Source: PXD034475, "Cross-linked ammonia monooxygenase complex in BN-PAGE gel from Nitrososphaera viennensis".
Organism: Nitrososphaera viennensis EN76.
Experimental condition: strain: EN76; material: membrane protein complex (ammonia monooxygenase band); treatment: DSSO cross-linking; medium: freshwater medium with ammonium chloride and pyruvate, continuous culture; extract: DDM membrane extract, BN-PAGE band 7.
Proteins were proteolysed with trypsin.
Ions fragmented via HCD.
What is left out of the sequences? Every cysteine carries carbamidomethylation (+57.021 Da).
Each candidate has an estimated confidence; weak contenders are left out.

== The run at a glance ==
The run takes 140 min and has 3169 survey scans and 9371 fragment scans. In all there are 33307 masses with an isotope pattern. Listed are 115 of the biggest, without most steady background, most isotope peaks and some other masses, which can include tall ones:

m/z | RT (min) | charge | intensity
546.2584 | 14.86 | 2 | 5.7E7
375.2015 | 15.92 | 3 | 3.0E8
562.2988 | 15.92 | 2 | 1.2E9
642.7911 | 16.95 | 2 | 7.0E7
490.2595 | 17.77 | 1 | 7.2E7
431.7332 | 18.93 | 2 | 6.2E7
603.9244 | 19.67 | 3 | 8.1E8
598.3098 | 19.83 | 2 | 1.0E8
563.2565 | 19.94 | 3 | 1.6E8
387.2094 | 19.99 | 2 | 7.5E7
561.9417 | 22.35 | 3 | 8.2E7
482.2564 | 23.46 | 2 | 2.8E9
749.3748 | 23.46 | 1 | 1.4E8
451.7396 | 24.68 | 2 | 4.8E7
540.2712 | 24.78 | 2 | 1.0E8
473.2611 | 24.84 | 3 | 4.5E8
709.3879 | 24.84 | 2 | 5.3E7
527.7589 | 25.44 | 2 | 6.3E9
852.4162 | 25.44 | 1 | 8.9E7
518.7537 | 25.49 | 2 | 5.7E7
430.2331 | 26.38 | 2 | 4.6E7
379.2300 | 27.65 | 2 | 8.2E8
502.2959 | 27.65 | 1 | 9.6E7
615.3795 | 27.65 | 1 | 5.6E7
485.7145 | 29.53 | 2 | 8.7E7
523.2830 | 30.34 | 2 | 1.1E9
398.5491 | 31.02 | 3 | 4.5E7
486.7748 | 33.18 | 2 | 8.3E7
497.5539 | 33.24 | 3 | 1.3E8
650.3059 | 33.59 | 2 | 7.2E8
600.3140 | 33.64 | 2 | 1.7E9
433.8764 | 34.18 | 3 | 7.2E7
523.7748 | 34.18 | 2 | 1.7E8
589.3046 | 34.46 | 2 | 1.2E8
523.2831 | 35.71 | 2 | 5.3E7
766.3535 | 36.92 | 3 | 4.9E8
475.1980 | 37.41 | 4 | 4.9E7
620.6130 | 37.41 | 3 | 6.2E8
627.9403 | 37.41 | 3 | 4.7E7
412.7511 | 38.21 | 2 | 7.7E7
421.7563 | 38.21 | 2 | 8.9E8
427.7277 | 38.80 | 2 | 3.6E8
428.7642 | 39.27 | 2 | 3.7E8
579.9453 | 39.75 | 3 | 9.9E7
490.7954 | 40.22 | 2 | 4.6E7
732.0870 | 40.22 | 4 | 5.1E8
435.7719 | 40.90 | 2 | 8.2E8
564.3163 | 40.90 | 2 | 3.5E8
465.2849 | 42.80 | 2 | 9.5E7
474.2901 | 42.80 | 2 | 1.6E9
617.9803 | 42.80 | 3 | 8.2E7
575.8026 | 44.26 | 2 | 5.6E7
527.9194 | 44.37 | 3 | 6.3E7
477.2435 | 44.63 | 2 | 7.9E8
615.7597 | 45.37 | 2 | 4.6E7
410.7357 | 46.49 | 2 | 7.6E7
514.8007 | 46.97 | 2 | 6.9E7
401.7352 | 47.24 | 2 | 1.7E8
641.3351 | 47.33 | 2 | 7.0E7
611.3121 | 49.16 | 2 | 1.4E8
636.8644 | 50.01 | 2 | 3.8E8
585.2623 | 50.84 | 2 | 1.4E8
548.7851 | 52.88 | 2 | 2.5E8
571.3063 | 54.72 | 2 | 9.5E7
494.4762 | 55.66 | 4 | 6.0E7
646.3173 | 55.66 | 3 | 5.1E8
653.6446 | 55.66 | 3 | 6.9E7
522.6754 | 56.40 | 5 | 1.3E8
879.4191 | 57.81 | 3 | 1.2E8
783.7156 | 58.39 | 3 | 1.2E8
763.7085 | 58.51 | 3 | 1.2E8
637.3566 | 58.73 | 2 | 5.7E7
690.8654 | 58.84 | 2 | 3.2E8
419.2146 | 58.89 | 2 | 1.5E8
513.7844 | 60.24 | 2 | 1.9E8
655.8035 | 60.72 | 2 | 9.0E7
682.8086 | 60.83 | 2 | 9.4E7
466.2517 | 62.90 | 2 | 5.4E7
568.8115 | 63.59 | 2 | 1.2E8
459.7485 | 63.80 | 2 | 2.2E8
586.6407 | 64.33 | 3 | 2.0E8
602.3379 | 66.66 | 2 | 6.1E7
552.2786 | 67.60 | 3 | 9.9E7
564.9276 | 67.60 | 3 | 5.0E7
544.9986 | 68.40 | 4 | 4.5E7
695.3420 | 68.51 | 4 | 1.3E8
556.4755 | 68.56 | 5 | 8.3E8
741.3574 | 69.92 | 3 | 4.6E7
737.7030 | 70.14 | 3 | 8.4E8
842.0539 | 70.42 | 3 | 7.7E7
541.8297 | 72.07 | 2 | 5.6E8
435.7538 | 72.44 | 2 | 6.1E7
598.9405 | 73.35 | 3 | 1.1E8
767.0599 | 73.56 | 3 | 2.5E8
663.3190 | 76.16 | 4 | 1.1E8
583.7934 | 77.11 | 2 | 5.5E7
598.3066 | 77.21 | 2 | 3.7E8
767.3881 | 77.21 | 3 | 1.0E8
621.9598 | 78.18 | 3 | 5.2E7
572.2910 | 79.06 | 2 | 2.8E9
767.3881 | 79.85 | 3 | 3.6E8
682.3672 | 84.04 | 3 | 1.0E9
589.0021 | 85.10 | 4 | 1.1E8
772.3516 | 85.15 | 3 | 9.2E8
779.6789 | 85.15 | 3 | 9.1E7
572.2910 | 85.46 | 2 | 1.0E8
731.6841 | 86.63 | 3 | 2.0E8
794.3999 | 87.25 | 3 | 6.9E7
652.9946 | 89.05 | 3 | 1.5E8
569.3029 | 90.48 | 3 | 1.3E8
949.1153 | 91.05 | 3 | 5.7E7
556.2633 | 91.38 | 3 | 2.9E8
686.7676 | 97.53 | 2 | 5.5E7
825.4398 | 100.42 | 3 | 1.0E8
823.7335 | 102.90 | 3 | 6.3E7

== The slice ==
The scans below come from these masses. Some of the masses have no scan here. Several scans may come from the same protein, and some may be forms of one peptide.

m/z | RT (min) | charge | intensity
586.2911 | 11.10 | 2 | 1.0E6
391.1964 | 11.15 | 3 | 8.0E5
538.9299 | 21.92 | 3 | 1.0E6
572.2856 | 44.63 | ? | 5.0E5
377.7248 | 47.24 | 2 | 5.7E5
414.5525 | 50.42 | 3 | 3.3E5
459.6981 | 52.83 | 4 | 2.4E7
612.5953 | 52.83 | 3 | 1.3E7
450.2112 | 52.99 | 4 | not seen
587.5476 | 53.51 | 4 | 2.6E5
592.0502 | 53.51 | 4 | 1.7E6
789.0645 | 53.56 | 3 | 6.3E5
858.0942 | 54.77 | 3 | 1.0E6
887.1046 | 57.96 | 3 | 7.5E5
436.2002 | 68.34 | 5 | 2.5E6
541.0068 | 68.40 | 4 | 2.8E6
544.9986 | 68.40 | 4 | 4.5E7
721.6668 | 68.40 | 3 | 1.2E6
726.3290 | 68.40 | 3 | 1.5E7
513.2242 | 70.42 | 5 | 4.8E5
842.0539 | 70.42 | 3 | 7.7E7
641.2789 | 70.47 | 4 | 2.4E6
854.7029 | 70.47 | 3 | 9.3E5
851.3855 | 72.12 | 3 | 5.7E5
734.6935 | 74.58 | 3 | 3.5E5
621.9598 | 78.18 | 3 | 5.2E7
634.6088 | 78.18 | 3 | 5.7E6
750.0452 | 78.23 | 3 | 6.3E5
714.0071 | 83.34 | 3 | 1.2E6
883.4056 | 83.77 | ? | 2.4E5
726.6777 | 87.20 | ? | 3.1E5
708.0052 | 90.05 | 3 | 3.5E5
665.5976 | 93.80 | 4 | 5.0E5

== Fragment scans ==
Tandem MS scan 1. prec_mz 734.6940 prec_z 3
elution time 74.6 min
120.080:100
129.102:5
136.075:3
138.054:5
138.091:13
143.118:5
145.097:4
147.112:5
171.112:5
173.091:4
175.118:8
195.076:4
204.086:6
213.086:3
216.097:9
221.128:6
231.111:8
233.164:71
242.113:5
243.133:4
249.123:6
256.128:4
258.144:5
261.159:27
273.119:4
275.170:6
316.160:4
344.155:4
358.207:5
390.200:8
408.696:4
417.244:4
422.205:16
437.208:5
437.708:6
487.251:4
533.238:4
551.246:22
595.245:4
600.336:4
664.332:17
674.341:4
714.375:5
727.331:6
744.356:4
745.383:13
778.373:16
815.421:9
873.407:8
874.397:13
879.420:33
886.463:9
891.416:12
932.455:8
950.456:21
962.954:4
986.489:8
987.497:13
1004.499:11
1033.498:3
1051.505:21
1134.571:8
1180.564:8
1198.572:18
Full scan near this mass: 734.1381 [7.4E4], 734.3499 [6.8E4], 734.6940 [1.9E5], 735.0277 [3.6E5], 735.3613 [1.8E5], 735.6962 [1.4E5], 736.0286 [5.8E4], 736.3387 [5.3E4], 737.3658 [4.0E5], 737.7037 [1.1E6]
Fragment assignments:
mz,ion
120.080,imm F
129.102,y1-H2O
138.091,y2 2+
143.118,internal GI-CO
145.097,internal TA-CO
147.112,y1
171.112,internal GI
173.091,internal TA
216.097,internal NT
221.128,internal FT-CO
231.111,internal FT-H2O
233.164,a2
243.133,internal IE
249.123,internal FT
258.144,y2-NH3
261.159,b2
273.119,internal NTG
275.170,y2
344.155,internal TGAN
358.207,y3-CH4SO
390.200,b3
422.205,y3
487.251,y4-CH4SO
533.238,y4-H2O
551.246,y4
600.336,y5-CH4SO
664.332,y5
714.375,y6-CH4SO
778.373,y6
815.421,y7-CH4SO
873.407,b9-H2O
874.397,b9-NH3
879.420,y7
886.463,y8-CH4SO
891.416,b9
932.455,y8-H2O
950.456,y8
962.954,y18-NH3 2+
986.489,b10-H2O
1004.499,b10
1033.498,y9-H2O
1051.505,y9
1134.571,y10-CH4SO
1180.564,y10-H2O
1198.572,y10
Assignment: FIETGANTGIFTATNIEM[Oxidation]QK
Confidence in the match: very strong
Also possible: none
From: Uncharacterized protein (NVIE_016740, A0A060HS03)

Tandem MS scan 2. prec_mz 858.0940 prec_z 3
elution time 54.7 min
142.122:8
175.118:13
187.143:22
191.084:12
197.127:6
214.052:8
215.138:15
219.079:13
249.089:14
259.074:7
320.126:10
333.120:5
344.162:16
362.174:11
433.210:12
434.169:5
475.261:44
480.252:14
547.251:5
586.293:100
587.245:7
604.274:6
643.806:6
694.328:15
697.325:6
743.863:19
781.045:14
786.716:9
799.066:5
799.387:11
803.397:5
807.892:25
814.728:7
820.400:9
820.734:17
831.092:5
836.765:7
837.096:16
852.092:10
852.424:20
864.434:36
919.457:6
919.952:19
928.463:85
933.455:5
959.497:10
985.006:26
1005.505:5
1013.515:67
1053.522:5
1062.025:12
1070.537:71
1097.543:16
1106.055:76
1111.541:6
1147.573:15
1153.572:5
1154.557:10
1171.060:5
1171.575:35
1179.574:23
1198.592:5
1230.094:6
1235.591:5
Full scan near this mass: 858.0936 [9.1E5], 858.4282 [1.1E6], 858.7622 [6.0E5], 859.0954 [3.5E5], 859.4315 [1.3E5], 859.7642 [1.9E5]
Fragment assignments:
mz,ion
175.118,y1
187.143,a2
191.084,internal M[Oxidation]A-CO
197.127,b2-H2O
215.138,b2
219.079,internal M[Oxidation]A
249.089,internal TM[Oxidation]
320.126,internal TM[Oxidation]A
333.120,internal M[Oxidation]AN
344.162,b3-H2O
362.174,b3
433.210,b4
434.169,internal TM[Oxidation]AN
475.261,y4
480.252,y8 2+
547.251,b5
586.293,y10 2+
587.245,b6-NH3
604.274,b6
643.806,y11 2+
694.328,y12 2+
697.325,internal PDRNVD
743.863,y13 2+
786.716,y21 3+
803.397,y7
807.892,y14 2+
820.400,y22 3+
820.734,y22 3+ M+1
836.765,parent-CH4SO 3+
837.096,parent-CH4SO 3+ M+1
852.092,parent-H2O 3+
852.424,parent-NH3 3+
864.434,y15 2+
919.457,y16-H2O 2+
919.952,y16-NH3 2+
928.463,y16 2+
933.455,b17-H2O 2+
959.497,y8
985.006,y17 2+
1013.515,y18 2+
1062.025,y19-NH3 2+
1070.537,y19 2+
1097.543,y20-NH3 2+
1106.055,y20 2+
1147.573,y21-CH4SO 2+
1153.572,y10-H2O
1154.557,y10-NH3
1171.060,y21-NH3 2+
1171.575,y10
1179.574,y21 2+
1230.094,y22 2+
Assignment: ITM[Oxidation]ANGIQLQVTDPDRNVDTAQR
Confidence in the match: very strong
Also possible: none
From: Uncharacterized protein (NVIE_016740, A0A060HS03)

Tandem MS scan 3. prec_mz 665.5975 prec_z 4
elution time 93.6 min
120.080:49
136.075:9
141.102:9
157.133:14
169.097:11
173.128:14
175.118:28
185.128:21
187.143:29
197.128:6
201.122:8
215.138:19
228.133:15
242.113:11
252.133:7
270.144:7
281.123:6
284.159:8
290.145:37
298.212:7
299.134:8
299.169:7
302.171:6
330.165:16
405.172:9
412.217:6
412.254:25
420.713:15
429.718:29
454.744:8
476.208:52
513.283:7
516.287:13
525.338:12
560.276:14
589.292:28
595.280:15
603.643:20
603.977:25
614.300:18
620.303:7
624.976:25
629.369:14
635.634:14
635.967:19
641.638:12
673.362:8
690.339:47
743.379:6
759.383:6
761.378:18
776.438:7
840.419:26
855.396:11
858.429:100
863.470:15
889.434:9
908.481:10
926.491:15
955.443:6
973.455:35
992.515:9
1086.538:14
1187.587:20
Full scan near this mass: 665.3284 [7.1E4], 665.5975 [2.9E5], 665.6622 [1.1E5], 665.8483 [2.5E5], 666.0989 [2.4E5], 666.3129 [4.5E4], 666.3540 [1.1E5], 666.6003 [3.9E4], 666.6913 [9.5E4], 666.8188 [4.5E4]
Fragment assignments:
mz,ion
141.102,internal PA-CO
157.133,a2
169.097,internal PA
173.128,internal TV-CO
175.118,y1
185.128,b2
187.143,internal IT-CO
197.128,internal IT-H2O
201.122,internal TV
215.138,internal IT
228.133,internal IN
252.133,internal PAT-H2O
270.144,internal PAT
284.159,internal TSI-H2O
290.145,y2
298.212,b3
299.169,internal AIN
302.171,internal TSI
330.165,internal TLD
405.172,y3
412.254,b4
420.713,y8-H2O 2+
429.718,y8 2+
476.208,y4
525.338,b5
589.292,y5
690.339,y6
761.378,y7
840.419,y8-H2O
858.429,y8
926.491,b10-H2O
955.443,y9-H2O
973.455,y9
1086.538,y10
1187.587,y11
Assignment: IAINLGSSSTVGATSITLDPATIADDR
Confidence in the match: very strong
Also possible: none
From: Uncharacterized protein (NVIE_016740, A0A060HS03)

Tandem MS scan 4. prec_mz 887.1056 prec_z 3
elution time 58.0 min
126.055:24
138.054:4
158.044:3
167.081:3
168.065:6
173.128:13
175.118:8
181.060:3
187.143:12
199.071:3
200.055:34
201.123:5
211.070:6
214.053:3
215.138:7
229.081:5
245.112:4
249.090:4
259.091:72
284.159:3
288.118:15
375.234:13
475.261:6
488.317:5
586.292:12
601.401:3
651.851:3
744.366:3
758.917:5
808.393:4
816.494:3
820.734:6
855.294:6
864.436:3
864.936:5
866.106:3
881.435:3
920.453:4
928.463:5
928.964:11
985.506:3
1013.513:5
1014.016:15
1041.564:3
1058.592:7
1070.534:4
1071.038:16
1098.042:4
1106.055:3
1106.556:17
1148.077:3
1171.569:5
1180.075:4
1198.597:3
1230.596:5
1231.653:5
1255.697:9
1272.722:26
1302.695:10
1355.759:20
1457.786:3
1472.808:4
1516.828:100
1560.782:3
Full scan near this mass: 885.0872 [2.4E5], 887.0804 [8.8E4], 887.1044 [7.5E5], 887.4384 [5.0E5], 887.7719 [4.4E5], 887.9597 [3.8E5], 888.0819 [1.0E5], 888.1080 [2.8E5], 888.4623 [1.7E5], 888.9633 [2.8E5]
Against scan 2, this peptide measures about 87.03 Da heavier. The peaks in common include that scan's y4, y10, y10 2+, y15 2+, y16 2+, y18 2+, y19 2+ and y20 2+.
Fragment assignments:
mz,ion
173.128,a2
175.118,y1
201.123,b2
284.159,b3-H2O
475.261,y4
586.292,y10 2+
864.436,y15 2+
864.936,y15 2+ M+1
881.435,parent-NH3 3+
920.453,b17-NH3 2+
928.463,y16 2+
928.964,b17 2+
1013.513,y18 2+
1070.534,y19 2+
1106.055,y20 2+
1171.569,y10
Assignment: SITM[Oxidation]ANGIQLQVTDPDRNVDTAQR
Confidence in the match: strong
Also possible: none
From: Uncharacterized protein (NVIE_016740, A0A060HS03)

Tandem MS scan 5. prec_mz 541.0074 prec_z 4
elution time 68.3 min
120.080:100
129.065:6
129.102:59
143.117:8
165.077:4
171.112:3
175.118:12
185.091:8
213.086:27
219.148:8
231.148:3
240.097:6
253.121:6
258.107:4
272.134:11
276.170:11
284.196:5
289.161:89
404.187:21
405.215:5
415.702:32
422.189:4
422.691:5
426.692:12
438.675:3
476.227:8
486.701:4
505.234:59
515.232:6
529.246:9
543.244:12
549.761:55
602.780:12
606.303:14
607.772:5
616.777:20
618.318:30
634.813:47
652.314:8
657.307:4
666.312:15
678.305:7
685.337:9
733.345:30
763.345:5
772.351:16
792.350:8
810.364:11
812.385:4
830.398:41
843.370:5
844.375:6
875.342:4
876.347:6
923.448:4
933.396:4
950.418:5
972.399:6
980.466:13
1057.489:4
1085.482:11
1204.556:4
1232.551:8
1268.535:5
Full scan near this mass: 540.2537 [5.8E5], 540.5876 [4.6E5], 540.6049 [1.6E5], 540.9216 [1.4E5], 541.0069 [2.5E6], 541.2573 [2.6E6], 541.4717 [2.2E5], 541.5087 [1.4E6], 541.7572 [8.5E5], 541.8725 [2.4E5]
Fragment assignments: none made
Assignment: no confident match

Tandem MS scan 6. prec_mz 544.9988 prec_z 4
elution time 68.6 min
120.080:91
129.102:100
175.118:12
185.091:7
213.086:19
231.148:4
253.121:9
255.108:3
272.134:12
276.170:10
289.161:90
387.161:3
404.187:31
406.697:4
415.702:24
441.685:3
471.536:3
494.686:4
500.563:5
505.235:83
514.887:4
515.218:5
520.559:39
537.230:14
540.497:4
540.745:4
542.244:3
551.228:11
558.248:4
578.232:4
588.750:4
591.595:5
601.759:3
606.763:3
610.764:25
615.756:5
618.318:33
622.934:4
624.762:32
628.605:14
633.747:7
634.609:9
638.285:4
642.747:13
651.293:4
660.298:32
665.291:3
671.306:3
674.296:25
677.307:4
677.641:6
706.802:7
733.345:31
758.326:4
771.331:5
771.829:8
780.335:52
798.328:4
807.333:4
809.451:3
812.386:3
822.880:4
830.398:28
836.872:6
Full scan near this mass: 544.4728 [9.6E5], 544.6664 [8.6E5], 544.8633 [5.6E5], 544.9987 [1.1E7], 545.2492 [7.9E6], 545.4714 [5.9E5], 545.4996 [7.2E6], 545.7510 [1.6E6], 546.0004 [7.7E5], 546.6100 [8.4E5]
Fragment assignments:
mz,ion
120.080,imm F
175.118,y1
185.091,internal PD-CO
213.086,internal PD
253.121,y4 2+
272.134,y2-NH3
276.170,b2
289.161,y2
387.161,y3-NH3
404.187,y3
406.697,y7-H2O 2+
415.702,y7 2+
494.686,b9 2+
505.235,y4
540.497,parent-H2O 4+
540.745,parent-NH3 4+
542.244,internal PDITD
551.228,b10 2+
615.756,b11-H2O 2+
618.318,y5
624.762,b11 2+
665.291,b12-H2O 2+
674.296,b12 2+
677.307,y18 3+
677.641,y18 3+ M+1
733.345,y6
771.331,b14-H2O 2+
771.829,b14-NH3 2+
780.335,b14 2+
812.386,y7-H2O
830.398,y7
836.872,b15 2+
Assignment: FKETGDNTGIFVPDITDNR with a calcium ion in place of two protons (+37.947 Da) (unlocalised)
Confidence in the match: strong
Also possible: none
From: Uncharacterized protein (NVIE_016740, A0A060HS03)

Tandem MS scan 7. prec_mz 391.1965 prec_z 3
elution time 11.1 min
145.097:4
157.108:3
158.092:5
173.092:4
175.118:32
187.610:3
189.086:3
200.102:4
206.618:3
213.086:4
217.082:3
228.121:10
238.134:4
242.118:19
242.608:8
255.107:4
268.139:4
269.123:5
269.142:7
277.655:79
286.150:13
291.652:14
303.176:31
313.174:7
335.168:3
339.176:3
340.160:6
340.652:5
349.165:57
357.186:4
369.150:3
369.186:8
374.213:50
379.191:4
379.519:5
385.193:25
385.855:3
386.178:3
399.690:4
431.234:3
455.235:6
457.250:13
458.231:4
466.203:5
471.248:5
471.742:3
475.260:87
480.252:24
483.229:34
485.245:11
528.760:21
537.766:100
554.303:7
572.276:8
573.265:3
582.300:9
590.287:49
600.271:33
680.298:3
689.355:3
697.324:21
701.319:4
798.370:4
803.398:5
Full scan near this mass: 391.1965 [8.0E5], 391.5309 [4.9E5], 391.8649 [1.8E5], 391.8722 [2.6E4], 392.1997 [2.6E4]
Compared with scan 2, the neutral mass is about 1400.69 Da lighter. Recurring here: that scan's y1, y4, y7 and y8 2+.
Fragment assignments:
mz,ion
145.097,internal TA-CO
157.108,y1-H2O
158.092,y1-NH3
173.092,internal TA
175.118,y1
187.610,y3 2+
189.086,internal DT-CO
200.102,internal AQ
213.086,b2
217.082,internal DT
238.134,y4 2+
242.118,b4 2+
286.150,y2-NH3
291.652,b5 2+
303.176,y2
340.160,b6-H2O 2+
340.652,b6-NH3 2+
349.165,b6 2+
357.186,y3-NH3
369.186,b3
374.213,y3
385.193,parent-H2O 3+
386.178,internal DRN
399.690,b7 2+
455.235,a4
457.250,y4-H2O
458.231,y4-NH3
466.203,b4-NH3
471.248,y8-H2O 2+
471.742,y8-NH3 2+
475.260,y4
480.252,y8 2+
483.229,b4
485.245,internal DRNV
528.760,y9-H2O 2+
537.766,y9 2+
554.303,a5
572.276,y5-H2O
573.265,y5-NH3
582.300,b5
590.287,y5
680.298,b6-NH3
689.355,y6
697.324,b6
798.370,b7
803.398,y7
Assignment: PDRNVDTAQR
Confidence in the match: very strong
Also possible: none
From: Uncharacterized protein (NVIE_016740, A0A060HS03)

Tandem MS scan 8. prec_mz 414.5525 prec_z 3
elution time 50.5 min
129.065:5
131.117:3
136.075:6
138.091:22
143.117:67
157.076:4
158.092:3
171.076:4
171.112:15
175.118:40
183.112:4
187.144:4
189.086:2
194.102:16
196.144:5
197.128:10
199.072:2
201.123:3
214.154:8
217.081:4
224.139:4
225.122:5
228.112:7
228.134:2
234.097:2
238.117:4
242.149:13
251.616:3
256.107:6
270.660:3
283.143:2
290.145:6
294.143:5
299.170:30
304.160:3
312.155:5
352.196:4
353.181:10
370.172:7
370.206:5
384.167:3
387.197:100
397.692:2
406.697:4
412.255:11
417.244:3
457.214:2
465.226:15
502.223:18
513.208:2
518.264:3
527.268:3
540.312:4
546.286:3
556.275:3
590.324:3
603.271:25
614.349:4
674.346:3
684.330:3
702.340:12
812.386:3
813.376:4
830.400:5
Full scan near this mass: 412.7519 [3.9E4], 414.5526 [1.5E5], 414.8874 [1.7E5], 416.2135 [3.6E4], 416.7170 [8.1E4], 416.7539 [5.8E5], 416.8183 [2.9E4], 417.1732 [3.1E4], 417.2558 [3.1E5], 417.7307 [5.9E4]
Fragment assignments:
mz,ion
143.117,a2
158.092,y1-NH3
171.112,b2
175.118,y1
183.112,internal VT-H2O
189.086,internal TD-CO
194.102,y3 2+
199.072,internal TD-H2O
201.123,internal VT
214.154,internal IQ-CO
217.081,internal TD
228.134,internal QV
242.149,internal IQ
251.616,y4 2+
290.145,y2
299.170,b3
370.172,y3-NH3
370.206,internal QLQ
387.197,y3
406.697,y7-H2O 2+
412.255,b4
502.223,y4
527.268,y9-H2O 2+
540.312,b5
603.271,y5
684.330,y6-H2O
702.340,y6
812.386,y7-H2O
813.376,y7-NH3
830.400,y7
Assignment: GIQLQVTDPDR
Confidence in the match: very strong
Also possible: none
From: Uncharacterized protein (NVIE_016740, A0A060HS03)

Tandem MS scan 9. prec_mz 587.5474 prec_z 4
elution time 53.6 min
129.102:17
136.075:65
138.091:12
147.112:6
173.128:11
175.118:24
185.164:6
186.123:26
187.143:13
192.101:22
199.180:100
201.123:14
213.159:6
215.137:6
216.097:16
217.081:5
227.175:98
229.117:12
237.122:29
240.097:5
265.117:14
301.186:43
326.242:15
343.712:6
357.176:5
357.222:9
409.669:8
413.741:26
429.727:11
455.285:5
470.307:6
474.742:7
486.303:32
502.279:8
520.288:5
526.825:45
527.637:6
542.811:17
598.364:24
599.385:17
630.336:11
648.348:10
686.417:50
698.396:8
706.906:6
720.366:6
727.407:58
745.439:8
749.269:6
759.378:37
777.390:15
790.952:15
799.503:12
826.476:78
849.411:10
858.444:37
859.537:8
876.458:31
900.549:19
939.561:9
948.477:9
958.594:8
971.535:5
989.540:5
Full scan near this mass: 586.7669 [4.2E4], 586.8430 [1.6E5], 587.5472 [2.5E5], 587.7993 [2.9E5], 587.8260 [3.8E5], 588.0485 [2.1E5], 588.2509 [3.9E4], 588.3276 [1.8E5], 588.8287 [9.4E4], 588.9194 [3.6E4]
Fragment assignments:
mz,ion
129.102,y1-H2O
136.075,imm Y
147.112,y1
186.123,y2-H2O
237.122,a2
265.117,b2
301.186,y3
343.712,y7 2+
486.303,y5
527.637,y16 3+
599.385,y6
686.417,y7
698.396,y14-NH3 2+
706.906,y14 2+
749.269,b7-H2O
790.952,y16 2+
799.503,y8
900.549,y9
Assignment: YTDNGESPAQT[Dehydrated]STITISIGKPGK
Confidence in the match: very weak
Also possible: YTDNGESPAQTST[Dehydrated]ITISIGKPGK (very weak); YTDNGESPAQTS[Dehydrated]TITISIGKPGK (very weak)
From: Uncharacterized protein (NVIE_016740, A0A060HS03), if the peptide is right

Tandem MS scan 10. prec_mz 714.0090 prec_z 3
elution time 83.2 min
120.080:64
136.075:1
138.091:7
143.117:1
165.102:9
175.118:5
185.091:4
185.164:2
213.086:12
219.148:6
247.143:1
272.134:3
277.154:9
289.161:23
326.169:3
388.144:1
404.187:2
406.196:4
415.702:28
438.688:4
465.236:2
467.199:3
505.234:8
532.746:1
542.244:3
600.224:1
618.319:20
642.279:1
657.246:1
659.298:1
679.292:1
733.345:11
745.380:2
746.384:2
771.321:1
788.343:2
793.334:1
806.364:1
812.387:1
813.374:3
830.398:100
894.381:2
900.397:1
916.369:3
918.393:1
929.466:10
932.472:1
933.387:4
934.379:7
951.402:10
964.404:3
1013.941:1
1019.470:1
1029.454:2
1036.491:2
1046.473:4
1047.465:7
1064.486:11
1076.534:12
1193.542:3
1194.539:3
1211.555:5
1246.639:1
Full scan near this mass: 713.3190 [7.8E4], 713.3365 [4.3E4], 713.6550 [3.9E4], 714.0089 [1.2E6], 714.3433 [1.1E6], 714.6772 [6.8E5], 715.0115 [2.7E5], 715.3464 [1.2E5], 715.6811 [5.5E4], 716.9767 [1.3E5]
Fragment assignments: none made
Assignment: no reliable match

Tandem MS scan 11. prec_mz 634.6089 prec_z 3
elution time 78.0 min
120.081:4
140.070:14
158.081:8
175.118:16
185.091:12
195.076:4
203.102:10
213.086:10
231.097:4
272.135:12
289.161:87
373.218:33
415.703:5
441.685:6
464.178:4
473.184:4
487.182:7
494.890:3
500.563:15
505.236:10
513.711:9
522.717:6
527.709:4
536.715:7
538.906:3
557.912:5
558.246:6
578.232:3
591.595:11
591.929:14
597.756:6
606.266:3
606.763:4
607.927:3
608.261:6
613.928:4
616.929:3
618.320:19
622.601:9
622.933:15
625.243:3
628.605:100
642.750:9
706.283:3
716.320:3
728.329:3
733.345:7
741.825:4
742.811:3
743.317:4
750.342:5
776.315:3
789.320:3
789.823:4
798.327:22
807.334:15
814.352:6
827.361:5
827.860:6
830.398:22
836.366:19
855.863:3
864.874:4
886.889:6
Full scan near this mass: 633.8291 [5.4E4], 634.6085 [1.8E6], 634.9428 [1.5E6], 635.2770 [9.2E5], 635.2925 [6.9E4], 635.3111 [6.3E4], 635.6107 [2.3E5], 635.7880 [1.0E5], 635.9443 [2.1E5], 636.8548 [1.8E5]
Compared with scan 6, the neutral mass is about 275.16 Da lighter. Shared peaks include scan 6's y1, y2, y4, y5, y6, y7 and y7 2+.
Fragment assignments:
mz,ion
120.081,imm F
175.118,y1
203.102,a2
213.086,b2-H2O
231.097,b2
272.135,y2-NH3
289.161,y2
415.703,y7 2+
505.236,y4
538.906,y14 3+
557.912,y15 3+
558.246,y15 3+ M+1
591.595,y16 3+
591.929,y16 3+ M+1
618.320,y5
628.605,parent-H2O 3+
716.320,y6-NH3
733.345,y6
827.361,y15-H2O 2+
827.860,y15-NH3 2+
830.398,y7
836.366,y15 2+
886.889,y16 2+
Assignment: ETGDNTGIFVPDITDNR with a calcium ion in place of two protons (+37.947 Da) (unlocalised)
Confidence in the match: strong
Also possible: none
From: Uncharacterized protein (NVIE_016740, A0A060HS03)

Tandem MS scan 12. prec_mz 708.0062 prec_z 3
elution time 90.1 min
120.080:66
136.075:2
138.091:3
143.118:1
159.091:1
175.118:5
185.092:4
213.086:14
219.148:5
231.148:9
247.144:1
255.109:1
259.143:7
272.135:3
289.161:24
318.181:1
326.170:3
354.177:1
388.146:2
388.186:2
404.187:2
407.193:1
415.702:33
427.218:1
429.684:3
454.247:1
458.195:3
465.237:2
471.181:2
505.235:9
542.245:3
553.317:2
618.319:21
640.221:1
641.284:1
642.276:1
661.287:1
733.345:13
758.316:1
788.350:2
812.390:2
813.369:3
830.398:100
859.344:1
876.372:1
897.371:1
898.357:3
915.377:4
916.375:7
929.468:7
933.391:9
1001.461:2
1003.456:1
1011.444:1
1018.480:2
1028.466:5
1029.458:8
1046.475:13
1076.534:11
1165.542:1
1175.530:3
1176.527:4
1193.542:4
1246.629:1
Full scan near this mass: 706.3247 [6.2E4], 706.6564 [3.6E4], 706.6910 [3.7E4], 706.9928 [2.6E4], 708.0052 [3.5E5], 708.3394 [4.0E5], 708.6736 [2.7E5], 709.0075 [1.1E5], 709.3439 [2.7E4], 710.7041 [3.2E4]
Fragment assignments: none made
Assignment: no confident match

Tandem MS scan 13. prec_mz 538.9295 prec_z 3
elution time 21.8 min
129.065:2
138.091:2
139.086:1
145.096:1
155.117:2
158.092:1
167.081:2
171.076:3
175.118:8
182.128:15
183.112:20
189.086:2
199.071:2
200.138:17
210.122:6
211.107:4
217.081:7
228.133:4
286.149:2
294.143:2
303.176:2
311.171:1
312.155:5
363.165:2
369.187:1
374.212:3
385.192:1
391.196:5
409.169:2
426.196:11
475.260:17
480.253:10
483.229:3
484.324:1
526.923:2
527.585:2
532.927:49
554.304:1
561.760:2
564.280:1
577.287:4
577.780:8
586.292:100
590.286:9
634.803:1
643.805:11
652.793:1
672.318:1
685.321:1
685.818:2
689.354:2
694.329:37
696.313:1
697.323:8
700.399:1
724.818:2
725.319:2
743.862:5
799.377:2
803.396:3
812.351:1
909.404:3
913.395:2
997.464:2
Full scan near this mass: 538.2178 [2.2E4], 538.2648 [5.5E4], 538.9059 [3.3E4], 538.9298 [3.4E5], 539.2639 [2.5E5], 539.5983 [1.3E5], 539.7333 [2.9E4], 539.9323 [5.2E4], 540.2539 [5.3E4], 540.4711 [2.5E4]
Against scan 7, this peptide measures about 443.20 Da heavier. The peaks in common include scan 7's y1, y2, y3, y4, y5, y6, y7 and y8 2+.
Fragment assignments:
mz,ion
158.092,y1-NH3
175.118,y1
189.086,internal TD-CO
199.071,internal TD-H2O
200.138,a2
210.122,b2-H2O
211.107,b2-NH3
217.081,internal TD
228.133,b2
286.149,y2-NH3
303.176,y2
311.171,b3-H2O
312.155,b3-NH3
369.187,internal PDR
374.212,y3
426.196,b4-H2O
475.260,y4
480.253,y8 2+
483.229,internal PDRN
532.927,parent-H2O 3+
561.760,b10-H2O 2+
577.287,y10-H2O 2+
577.780,y10-NH3 2+
586.292,y10 2+
590.286,y5
634.803,y11-H2O 2+
643.805,y11 2+
685.321,y12-H2O 2+
685.818,y12-NH3 2+
689.354,y6
694.329,y12 2+
697.323,internal PDRNVD
743.862,y13 2+
803.396,y7
909.404,b8-NH3
Assignment: QVTDPDRNVDTAQR
Confidence in the match: very strong
Also possible: none
From: Uncharacterized protein (NVIE_016740, A0A060HS03)

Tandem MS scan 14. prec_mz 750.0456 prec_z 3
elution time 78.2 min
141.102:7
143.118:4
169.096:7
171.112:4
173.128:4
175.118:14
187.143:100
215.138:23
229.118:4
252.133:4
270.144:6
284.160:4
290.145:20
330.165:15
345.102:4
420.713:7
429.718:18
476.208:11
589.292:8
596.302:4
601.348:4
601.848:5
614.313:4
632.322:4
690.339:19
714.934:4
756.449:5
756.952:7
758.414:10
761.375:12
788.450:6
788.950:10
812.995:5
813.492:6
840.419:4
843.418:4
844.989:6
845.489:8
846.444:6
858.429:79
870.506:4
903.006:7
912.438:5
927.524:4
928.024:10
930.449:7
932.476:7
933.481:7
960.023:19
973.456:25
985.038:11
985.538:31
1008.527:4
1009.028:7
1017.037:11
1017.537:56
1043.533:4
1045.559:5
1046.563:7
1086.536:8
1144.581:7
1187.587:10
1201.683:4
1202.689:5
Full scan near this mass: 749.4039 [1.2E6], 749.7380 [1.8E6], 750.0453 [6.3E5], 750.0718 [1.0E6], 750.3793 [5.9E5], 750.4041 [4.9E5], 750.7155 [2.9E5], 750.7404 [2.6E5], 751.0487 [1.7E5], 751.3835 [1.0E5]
Compared with scan 3, this peptide measures about 411.25 Da lighter. Shared peaks include scan 3's y5, y6, y7, y8, y8 2+, y9, y10 and y11.
Fragment assignments:
mz,ion
143.118,a2
171.112,b2
175.118,y1
252.133,internal PAT-H2O
270.144,internal PAT
290.145,y2
330.165,internal TLD
420.713,y8-H2O 2+
429.718,y8 2+
476.208,y4
589.292,y5
614.313,b7-H2O
632.322,b7
690.339,y6
761.375,y7
840.419,y8-H2O
843.418,b10-H2O
858.429,y8
930.449,b11-H2O
973.456,y9
1043.533,b12-H2O
1086.536,y10
1144.581,b13-H2O
1187.587,y11
Assignment: LGSSSTVGATSITLDPATIADDR
Confidence in the match: very strong
Also possible: none
From: Uncharacterized protein (NVIE_016740, A0A060HS03)

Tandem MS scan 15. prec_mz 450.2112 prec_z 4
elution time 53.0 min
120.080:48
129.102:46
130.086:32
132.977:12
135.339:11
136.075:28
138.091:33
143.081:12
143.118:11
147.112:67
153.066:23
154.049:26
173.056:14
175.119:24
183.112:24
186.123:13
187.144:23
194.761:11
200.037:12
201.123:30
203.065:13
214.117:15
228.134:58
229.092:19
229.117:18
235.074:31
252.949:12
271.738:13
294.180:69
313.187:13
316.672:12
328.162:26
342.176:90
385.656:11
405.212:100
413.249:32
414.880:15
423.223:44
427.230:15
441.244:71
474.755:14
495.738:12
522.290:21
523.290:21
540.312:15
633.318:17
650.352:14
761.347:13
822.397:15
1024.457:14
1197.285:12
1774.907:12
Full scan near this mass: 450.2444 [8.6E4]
Fragment assignments:
mz,ion
120.080,imm F
129.102,y1-H2O
130.086,y1-NH3
147.112,y1
173.056,internal DG
186.123,internal NV-CO
201.123,internal VE-CO
203.065,internal SD
214.117,internal NV
228.134,b2
229.092,internal NN
229.117,internal VE
235.074,internal SM[Oxidation]
294.180,y2
313.187,internal NVV
316.672,y5-H2O 2+
328.162,internal NNV
342.176,b3
405.212,y3-H2O
413.249,a4
423.223,y3
427.230,internal NNVV
441.244,b4
522.290,y4
523.290,b5-NH3
540.312,b5
633.318,y5-NH3
650.352,y5
822.397,y7
1024.457,y9
Assignment: INNVVSM[Oxidation]SDGDQVEFK
Confidence in the match: very strong
Also possible: none
From: Uncharacterized protein (NVIE_016740, A0A060HS03)

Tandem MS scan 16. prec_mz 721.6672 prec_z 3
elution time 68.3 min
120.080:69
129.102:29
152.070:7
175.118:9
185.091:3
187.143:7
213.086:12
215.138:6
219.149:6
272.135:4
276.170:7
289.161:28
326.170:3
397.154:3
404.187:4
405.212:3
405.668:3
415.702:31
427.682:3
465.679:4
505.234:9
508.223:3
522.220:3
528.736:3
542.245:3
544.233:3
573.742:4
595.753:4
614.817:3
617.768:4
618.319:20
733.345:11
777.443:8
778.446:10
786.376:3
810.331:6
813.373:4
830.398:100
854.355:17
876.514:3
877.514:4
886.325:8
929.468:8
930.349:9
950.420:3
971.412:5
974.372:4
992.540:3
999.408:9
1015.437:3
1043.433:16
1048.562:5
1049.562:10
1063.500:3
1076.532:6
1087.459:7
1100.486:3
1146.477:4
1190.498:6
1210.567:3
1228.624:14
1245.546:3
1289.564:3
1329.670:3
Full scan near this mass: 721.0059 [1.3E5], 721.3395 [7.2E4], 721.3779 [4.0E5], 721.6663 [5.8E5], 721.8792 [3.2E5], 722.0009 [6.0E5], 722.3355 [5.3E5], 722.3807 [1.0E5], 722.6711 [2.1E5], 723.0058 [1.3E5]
Relative to scan 6, this peptide measures about 13.99 Da lighter. The peaks in common include that scan's y1, y2, y3, y4, y5, y6, y7 and y7 2+. Shifted by that mass, divided by the ion's charge: scan 6's b10 2+ to 544.233, b11 2+ to 617.768.
Fragment assignments:
mz,ion
120.080,imm F
175.118,y1
185.091,internal PD-CO
187.143,internal IT-CO
213.086,internal PD
215.138,internal IT
272.135,y2-NH3
276.170,b2
289.161,y2
326.170,internal PDI
404.187,y3
405.212,b3
415.702,y7 2+
505.234,y4
542.245,internal PDITD
544.233,b10 2+
614.817,y11-H2O 2+
617.768,b11 2+
618.319,y5
733.345,y6
813.373,y7-NH3
830.398,y7
929.468,y8
974.372,b9
1076.532,y9
1087.459,b10
1228.624,y11-H2O
1329.670,y12-H2O
Assignment: FKETGDNTGIFVPDITDNR, carrying an aluminium ion in place of three protons (+23.958 Da) at an undetermined site
Confidence in the match: strong
Also possible: none
From: Uncharacterized protein (NVIE_016740, A0A060HS03)

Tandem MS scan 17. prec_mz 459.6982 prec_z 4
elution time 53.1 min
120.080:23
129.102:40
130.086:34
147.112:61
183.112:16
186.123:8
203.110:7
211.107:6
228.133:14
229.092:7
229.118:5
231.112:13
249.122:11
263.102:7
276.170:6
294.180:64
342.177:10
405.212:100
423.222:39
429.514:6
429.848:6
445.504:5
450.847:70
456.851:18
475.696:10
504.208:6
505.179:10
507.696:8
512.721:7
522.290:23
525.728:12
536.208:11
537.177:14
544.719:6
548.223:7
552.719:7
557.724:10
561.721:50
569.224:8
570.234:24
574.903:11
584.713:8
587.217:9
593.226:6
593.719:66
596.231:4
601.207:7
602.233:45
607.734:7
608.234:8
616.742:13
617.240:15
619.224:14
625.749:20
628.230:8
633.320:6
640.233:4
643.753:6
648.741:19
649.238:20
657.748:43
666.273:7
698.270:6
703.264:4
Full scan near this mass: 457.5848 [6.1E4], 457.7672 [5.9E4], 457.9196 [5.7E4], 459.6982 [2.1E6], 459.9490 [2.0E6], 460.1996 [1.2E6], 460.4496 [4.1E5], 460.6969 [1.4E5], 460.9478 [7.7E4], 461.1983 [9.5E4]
Relative to scan 15, this peptide measures about 37.95 Da heavier. Recurring here: that scan's b2, b3, y1, y2, y3 and y4.
Fragment assignments:
mz,ion
120.080,imm F
129.102,y1-H2O
130.086,y1-NH3
147.112,y1
203.110,y3-H2O 2+
211.107,b2-NH3
228.133,b2
276.170,y2-H2O
294.180,y2
342.177,b3
405.212,y3-H2O
423.222,y3
522.290,y4
616.742,y11-CH4SO 2+
617.240,y11-CH4SO 2+ M+1
633.320,y5-NH3
648.741,y11 2+
649.238,y11 2+ M+1
666.273,y12-CH4SO 2+
698.270,y12 2+
Assignment: INNVVSM[Oxidation]SDGDQVEFK and a calcium ion in place of two protons (+37.947 Da), position not fixed by the fragments
Confidence in the match: strong
Also possible: none
From: Uncharacterized protein (NVIE_016740, A0A060HS03)

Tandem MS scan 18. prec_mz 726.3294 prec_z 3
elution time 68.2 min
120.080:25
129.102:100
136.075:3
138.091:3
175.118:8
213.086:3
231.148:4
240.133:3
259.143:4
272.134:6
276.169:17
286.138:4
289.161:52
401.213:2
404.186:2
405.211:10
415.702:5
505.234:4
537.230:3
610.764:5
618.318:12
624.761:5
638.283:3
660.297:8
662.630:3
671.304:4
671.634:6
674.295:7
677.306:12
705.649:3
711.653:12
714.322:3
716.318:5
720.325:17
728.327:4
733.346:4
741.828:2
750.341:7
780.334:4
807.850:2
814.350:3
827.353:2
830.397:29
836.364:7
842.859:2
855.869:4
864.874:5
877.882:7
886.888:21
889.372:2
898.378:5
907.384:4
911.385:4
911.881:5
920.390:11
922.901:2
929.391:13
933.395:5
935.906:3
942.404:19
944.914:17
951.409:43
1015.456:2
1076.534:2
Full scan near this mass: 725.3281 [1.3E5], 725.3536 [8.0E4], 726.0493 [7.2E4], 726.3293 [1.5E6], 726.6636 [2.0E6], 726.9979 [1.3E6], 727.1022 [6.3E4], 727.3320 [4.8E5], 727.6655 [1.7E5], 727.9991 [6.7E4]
Same neutral mass as scan 6, in a different charge state and at about the same time. Recurring here: that scan's y2, y3, y4, y5, y6, y7, y7 2+ and y18 3+.
Fragment assignments:
mz,ion
120.080,imm F
175.118,y1
213.086,internal PD
259.143,b2-NH3
272.134,y2-NH3
276.169,b2
289.161,y2
404.186,y3
405.211,b3
415.702,y7 2+
505.234,y4
618.318,y5
624.761,b11 2+
674.295,b12 2+
677.306,y18 3+
716.318,y6-NH3
720.325,parent-H2O 3+
733.346,y6
780.334,b14 2+
807.850,y14 2+
827.353,y15-H2O 2+
830.397,y7
836.364,y15 2+
877.882,y16-H2O 2+
886.888,y16 2+
935.906,b17-H2O 2+
942.404,y17-H2O 2+
944.914,b17 2+
951.409,y17 2+
1015.456,y18 2+
1076.534,y9
Assignment: FKETGDNTGIFVPDITDNR, carrying a calcium ion in place of two protons (+37.947 Da) at an undetermined site
Confidence in the match: strong
Also possible: none
From: Uncharacterized protein (NVIE_016740, A0A060HS03)

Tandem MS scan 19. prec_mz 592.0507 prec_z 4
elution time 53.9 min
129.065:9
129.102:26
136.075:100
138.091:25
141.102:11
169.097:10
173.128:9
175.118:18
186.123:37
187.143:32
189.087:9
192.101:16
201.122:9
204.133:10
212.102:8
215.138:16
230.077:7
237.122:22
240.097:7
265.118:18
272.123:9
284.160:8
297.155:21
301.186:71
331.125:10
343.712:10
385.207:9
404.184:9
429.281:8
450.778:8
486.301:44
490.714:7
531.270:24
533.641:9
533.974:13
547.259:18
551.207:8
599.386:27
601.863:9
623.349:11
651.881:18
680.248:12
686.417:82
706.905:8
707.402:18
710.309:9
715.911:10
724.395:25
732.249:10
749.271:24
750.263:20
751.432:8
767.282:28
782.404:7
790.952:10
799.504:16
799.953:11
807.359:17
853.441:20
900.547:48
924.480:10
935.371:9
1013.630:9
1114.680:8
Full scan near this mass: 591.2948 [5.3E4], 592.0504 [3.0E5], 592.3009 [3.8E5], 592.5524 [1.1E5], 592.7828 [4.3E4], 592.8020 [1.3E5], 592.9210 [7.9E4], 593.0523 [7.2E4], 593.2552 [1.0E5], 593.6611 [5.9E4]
Fragment assignments:
mz,ion
129.102,y1-H2O
136.075,imm Y
141.102,internal PA-CO
169.097,internal PA
173.128,internal IS-CO
186.123,y2-H2O
187.143,internal TI-CO
189.087,internal TS
201.122,internal IS
204.133,y2
215.138,internal TI
230.077,internal DN
237.122,a2
265.118,b2
284.160,y3-NH3
297.155,internal PAQ
301.186,y3
331.125,internal TDN
343.712,y7 2+
429.281,y4
450.778,y9 2+
486.301,y5
533.641,y16 3+
533.974,y16 3+ M+1
551.207,b5
599.386,y6
651.881,y13 2+
680.248,b6
686.417,y7
706.905,y14-H2O 2+
707.402,y14-NH3 2+
715.911,y14 2+
749.271,b7-H2O
751.432,y15 2+
767.282,b7
790.952,y16-H2O 2+
799.504,y8
799.953,y16 2+
900.547,y9
935.371,b9
1013.630,y10
1114.680,y11
Assignment: YTDNGESPAQTSTITISIGKPGK
Confidence in the match: very strong
Also possible: none
From: Uncharacterized protein (NVIE_016740, A0A060HS03)

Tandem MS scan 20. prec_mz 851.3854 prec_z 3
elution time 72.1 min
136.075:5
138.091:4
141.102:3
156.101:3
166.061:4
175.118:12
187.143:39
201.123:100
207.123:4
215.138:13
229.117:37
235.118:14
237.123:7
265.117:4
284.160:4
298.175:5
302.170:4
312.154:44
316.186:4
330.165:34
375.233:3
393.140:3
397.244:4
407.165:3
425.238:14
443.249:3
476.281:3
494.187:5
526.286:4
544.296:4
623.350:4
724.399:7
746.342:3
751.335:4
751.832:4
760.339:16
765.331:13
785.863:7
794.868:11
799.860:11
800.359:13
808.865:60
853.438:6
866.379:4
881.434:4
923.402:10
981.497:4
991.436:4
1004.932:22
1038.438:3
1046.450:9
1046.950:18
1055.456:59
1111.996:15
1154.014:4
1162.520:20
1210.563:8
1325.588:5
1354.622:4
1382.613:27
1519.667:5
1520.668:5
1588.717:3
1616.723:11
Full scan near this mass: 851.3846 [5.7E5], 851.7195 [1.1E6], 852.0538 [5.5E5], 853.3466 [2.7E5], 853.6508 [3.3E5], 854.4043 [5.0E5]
Fragment assignments:
mz,ion
136.075,imm Y
175.118,y1
187.143,internal IT-CO
201.123,a2
207.123,internal PH-CO
215.138,internal IT
229.117,b2
235.118,internal PH
237.123,internal TY-CO
265.117,internal TY
298.175,internal TIT-H2O
302.170,a3
312.154,b3-H2O
316.186,internal TIT
330.165,b3
375.233,y3
393.140,internal YND
407.165,internal DPHG
425.238,b4-H2O
443.249,b4
476.281,y4
494.187,internal TYND
526.286,b5-H2O
544.296,b5
623.350,y5
724.399,y6
751.335,y14-H2O 2+
751.832,y14-NH3 2+
760.339,y14 2+
799.860,y15-H2O 2+
800.359,y15-NH3 2+
808.865,y15 2+
853.438,y7
866.379,y16 2+
923.402,y17 2+
981.497,y9
1004.932,y18 2+
1046.450,y19-H2O 2+
1046.950,y19-NH3 2+
1055.456,y19 2+
1111.996,y20 2+
1154.014,y21-NH3 2+
1162.520,y21 2+
1210.563,y11
1325.588,y12
1382.613,y13
1519.667,y14
1520.668,y14 M+1
1616.723,y15
Assignment: DITITYNDPHGDS[Formyl]NGAETFTSIR
Confidence in the match: strong
Also possible: none
From: Uncharacterized protein (NVIE_016740, A0A060HS03)

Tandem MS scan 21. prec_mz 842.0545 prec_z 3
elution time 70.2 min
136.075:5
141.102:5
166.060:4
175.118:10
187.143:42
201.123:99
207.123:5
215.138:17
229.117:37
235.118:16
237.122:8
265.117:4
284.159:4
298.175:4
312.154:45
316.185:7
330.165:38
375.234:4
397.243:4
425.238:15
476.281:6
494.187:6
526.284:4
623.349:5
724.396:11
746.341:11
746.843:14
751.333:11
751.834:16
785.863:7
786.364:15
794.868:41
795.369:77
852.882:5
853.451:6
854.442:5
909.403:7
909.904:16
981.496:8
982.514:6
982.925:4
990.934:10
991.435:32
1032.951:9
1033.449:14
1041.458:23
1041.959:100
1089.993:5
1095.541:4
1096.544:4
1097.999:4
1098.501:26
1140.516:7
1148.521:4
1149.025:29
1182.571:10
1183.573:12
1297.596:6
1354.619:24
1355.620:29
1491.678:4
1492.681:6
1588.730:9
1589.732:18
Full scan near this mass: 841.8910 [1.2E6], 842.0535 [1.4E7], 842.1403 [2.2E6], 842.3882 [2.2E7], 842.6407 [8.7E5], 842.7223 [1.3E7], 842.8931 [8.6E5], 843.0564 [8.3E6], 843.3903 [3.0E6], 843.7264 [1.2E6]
Compared with scan 20, this peptide measures about 27.99 Da lighter. Recurring here: that scan's b2, b3, y1, y3, y4, y5, y6 and y9. Moved by the same mass, divided by the ion's charge: that scan's y11 to 1182.571, y12 to 1297.596, y13 to 1354.619, y14 to 1491.678, y14 2+ to 746.341.
Fragment assignments:
mz,ion
136.075,imm Y
175.118,y1
187.143,internal IT-CO
201.123,a2
207.123,internal PH-CO
215.138,internal IT
229.117,b2
235.118,internal PH
237.122,internal TY-CO
265.117,internal TY
298.175,internal TIT-H2O
312.154,b3-H2O
316.185,internal TIT
330.165,b3
375.234,y3
425.238,b4-H2O
476.281,y4
494.187,internal TYND
526.284,b5-H2O
623.349,y5
724.396,y6
746.341,y14 2+
746.843,y14 2+ M+1
785.863,y15-H2O 2+
794.868,y15 2+
795.369,y15 2+ M+1
909.403,y17 2+
981.496,y9
990.934,y18 2+
1032.951,y19-NH3 2+
1033.449,y19-NH3 2+ M+1
1041.458,y19 2+
1095.541,y10
1096.544,y10 M+1
1097.999,y20 2+
1148.521,y21 2+
1182.571,y11
1183.573,y11 M+1
1297.596,y12
1354.619,y13
1355.620,y13 M+1
1491.678,y14
1492.681,y14 M+1
1588.730,y15
Assignment: DITITYNDPHGDSNGAETFTSIR
Confidence in the match: very strong
Also possible: none
From: Uncharacterized protein (NVIE_016740, A0A060HS03)

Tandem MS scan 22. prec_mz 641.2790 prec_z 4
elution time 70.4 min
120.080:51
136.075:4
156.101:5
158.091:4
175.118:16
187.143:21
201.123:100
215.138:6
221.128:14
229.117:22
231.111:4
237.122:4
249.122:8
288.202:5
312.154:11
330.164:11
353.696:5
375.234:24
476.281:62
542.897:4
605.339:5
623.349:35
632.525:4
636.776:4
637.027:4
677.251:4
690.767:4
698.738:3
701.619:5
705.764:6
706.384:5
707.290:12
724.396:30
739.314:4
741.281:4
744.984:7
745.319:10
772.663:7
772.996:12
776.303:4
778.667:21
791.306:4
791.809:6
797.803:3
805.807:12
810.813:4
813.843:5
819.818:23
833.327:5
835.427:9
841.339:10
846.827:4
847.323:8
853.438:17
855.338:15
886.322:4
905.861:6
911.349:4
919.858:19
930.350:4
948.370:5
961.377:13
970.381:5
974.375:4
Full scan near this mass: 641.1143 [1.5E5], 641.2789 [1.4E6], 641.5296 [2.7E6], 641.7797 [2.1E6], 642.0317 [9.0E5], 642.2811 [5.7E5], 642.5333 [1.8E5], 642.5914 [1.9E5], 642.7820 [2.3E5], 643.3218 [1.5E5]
Against scan 21, this peptide measures about 37.95 Da heavier. Recurring here: that scan's b2, b3, y1, y3, y4, y5 and y6.
Fragment assignments:
mz,ion
120.080,imm F
136.075,imm Y
158.091,y1-NH3
175.118,y1
187.143,internal IT-CO
201.123,a2
215.138,internal IT
221.128,internal TF-CO
229.117,b2
231.111,internal TF-H2O
249.122,internal TF
288.202,y2
312.154,b3-H2O
330.164,b3
353.696,y6-H2O 2+
375.234,y3
476.281,y4
605.339,y5-H2O
623.349,y5
636.776,parent-H2O 4+
637.027,parent-NH3 4+
690.767,b12 2+
706.384,y6-H2O
707.290,y19 3+
724.396,y6
744.984,y20 3+
745.319,y20 3+ M+1
778.667,y21 3+
791.306,b14 2+
791.809,b14 2+ M+1
810.813,b15-H2O 2+
819.818,b15 2+
835.427,y7-H2O
846.827,b16-NH3 2+
853.438,y7
855.338,b16 2+
911.349,b17-NH3 2+
919.858,b17 2+
961.377,b18-H2O 2+
970.381,b18 2+
974.375,b8
Assignment: DITITYNDPHGDSNGAETFTSIR, carrying a calcium ion in place of two protons (+37.947 Da) at an undetermined site
Confidence in the match: strong
Also possible: none
From: Uncharacterized protein (NVIE_016740, A0A060HS03)

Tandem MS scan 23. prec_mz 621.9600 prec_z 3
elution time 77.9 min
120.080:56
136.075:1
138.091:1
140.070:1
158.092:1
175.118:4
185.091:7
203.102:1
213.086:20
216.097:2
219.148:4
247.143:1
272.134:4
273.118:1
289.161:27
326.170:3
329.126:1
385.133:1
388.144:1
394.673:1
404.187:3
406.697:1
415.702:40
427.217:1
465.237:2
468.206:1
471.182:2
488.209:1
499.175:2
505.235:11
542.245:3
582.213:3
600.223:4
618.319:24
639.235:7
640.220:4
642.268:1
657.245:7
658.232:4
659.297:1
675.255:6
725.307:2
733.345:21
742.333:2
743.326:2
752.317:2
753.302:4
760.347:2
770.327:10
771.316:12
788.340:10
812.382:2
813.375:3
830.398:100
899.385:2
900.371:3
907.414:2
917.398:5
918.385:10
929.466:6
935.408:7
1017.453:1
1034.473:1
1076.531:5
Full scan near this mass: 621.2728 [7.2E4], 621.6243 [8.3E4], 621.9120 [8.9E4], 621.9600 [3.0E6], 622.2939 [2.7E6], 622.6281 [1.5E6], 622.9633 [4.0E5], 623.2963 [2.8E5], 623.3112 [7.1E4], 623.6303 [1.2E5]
Relative to scan 11, this peptide measures about 37.95 Da lighter. The peaks in common include that scan's y1, y2, y4, y5, y6, y7 and y7 2+.
Fragment assignments:
mz,ion
120.080,imm F
158.092,y1-NH3
175.118,y1
203.102,a2
213.086,b2-H2O
216.097,internal NT
219.148,internal FV-CO
247.143,internal FV
272.134,y2-NH3
273.118,internal NTG
289.161,y2
326.170,internal PDI
385.133,b4-H2O
388.144,internal TGDN
404.187,y3
406.697,y7-H2O 2+
415.702,y7 2+
427.217,internal PDIT
465.237,y8 2+
488.209,y4-NH3
499.175,b5-H2O
505.235,y4
542.245,internal PDITD
600.223,b6-H2O
618.319,y5
657.245,b7-H2O
658.232,b7-NH3
675.255,b7
733.345,y6
760.347,a8
770.327,b8-H2O
771.316,b8-NH3
788.340,b8
812.382,y7-H2O
813.375,y7-NH3
830.398,y7
907.414,a9
917.398,b9-H2O
918.385,b9-NH3
929.466,y8
935.408,b9
1017.453,b10-NH3
1034.473,b10
1076.531,y9
Assignment: ETGDNTGIFVPDITDNR
Confidence in the match: very strong
Also possible: none
From: Uncharacterized protein (NVIE_016740, A0A060HS03)

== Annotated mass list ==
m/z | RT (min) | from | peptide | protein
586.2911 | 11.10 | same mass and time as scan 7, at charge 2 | PDRNVDTAQR | Uncharacterized protein (A0A060HS03)
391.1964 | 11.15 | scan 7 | PDRNVDTAQR | Uncharacterized protein (A0A060HS03)
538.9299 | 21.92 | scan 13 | QVTDPDRNVDTAQR | Uncharacterized protein (A0A060HS03)
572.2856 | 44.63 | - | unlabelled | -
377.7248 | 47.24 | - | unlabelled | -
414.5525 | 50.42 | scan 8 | GIQLQVTDPDR | Uncharacterized protein (A0A060HS03)
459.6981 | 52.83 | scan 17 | INNVVSM[Oxidation]SDGDQVEFK + a calcium ion in place of two protons (+37.947 Da) (site open) | Uncharacterized protein (A0A060HS03)
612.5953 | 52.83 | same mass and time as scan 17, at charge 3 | INNVVSM[Oxidation]SDGDQVEFK, carrying a calcium ion in place of two protons (+37.947 Da) at an undetermined site | Uncharacterized protein (A0A060HS03)
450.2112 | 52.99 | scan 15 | INNVVSM[Oxidation]SDGDQVEFK | Uncharacterized protein (A0A060HS03)
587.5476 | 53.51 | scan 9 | YTDNGESPAQT[Dehydrated]STITISIGKPGK (only a guess) | Uncharacterized protein (A0A060HS03), if the peptide is right
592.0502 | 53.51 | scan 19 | YTDNGESPAQTSTITISIGKPGK | Uncharacterized protein (A0A060HS03)
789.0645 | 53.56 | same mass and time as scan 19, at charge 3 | YTDNGESPAQTSTITISIGKPGK | Uncharacterized protein (A0A060HS03)
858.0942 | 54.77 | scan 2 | ITM[Oxidation]ANGIQLQVTDPDRNVDTAQR | Uncharacterized protein (A0A060HS03)
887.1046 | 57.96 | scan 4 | SITM[Oxidation]ANGIQLQVTDPDRNVDTAQR | Uncharacterized protein (A0A060HS03)
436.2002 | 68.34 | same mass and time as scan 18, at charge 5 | FKETGDNTGIFVPDITDNR plus a calcium ion in place of two protons (+37.947 Da), site not determined | Uncharacterized protein (A0A060HS03)
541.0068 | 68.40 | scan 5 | unlabelled | -
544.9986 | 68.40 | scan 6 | FKETGDNTGIFVPDITDNR with a calcium ion in place of two protons (+37.947 Da); the site is not settled | Uncharacterized protein (A0A060HS03)
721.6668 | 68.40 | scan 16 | FKETGDNTGIFVPDITDNR + an aluminium ion in place of three protons (+23.958 Da) (site open) | Uncharacterized protein (A0A060HS03)
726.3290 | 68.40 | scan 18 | FKETGDNTGIFVPDITDNR with a calcium ion in place of two protons (+37.947 Da) (unlocalised) | Uncharacterized protein (A0A060HS03)
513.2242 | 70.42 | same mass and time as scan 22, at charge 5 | DITITYNDPHGDSNGAETFTSIR plus a calcium ion in place of two protons (+37.947 Da), site not determined | Uncharacterized protein (A0A060HS03)
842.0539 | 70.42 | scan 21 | DITITYNDPHGDSNGAETFTSIR | Uncharacterized protein (A0A060HS03)
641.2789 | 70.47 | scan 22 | DITITYNDPHGDSNGAETFTSIR + a calcium ion in place of two protons (+37.947 Da) (site open) | Uncharacterized protein (A0A060HS03)
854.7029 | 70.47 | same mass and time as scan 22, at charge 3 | DITITYNDPHGDSNGAETFTSIR and a calcium ion in place of two protons (+37.947 Da), position not fixed by the fragments | Uncharacterized protein (A0A060HS03)
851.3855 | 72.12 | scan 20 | DITITYNDPHGDS[Formyl]NGAETFTSIR | Uncharacterized protein (A0A060HS03)
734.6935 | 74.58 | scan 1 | FIETGANTGIFTATNIEM[Oxidation]QK | Uncharacterized protein (A0A060HS03)
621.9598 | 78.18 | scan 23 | ETGDNTGIFVPDITDNR | Uncharacterized protein (A0A060HS03)
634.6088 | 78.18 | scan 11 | ETGDNTGIFVPDITDNR, carrying a calcium ion in place of two protons (+37.947 Da) at an undetermined site | Uncharacterized protein (A0A060HS03)
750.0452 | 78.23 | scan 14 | LGSSSTVGATSITLDPATIADDR | Uncharacterized protein (A0A060HS03)
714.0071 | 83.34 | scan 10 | unlabelled | -
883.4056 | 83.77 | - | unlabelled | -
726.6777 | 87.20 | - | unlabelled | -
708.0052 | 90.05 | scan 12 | unlabelled | -
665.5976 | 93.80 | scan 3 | IAINLGSSSTVGATSITLDPATIADDR | Uncharacterized protein (A0A060HS03)

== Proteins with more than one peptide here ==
- Scans 1, 2, 3, 4, 6, 7, 8, 11, 13, 14, 15, 16, 17, 18, 19, 20, 21, 22 and 23: 13 peptides of Uncharacterized protein (NVIE_016740, A0A060HS03). These scans cover residues 338-361, 385-453 and 538-596 of its 1202 residues. Scan 9 may belong here too.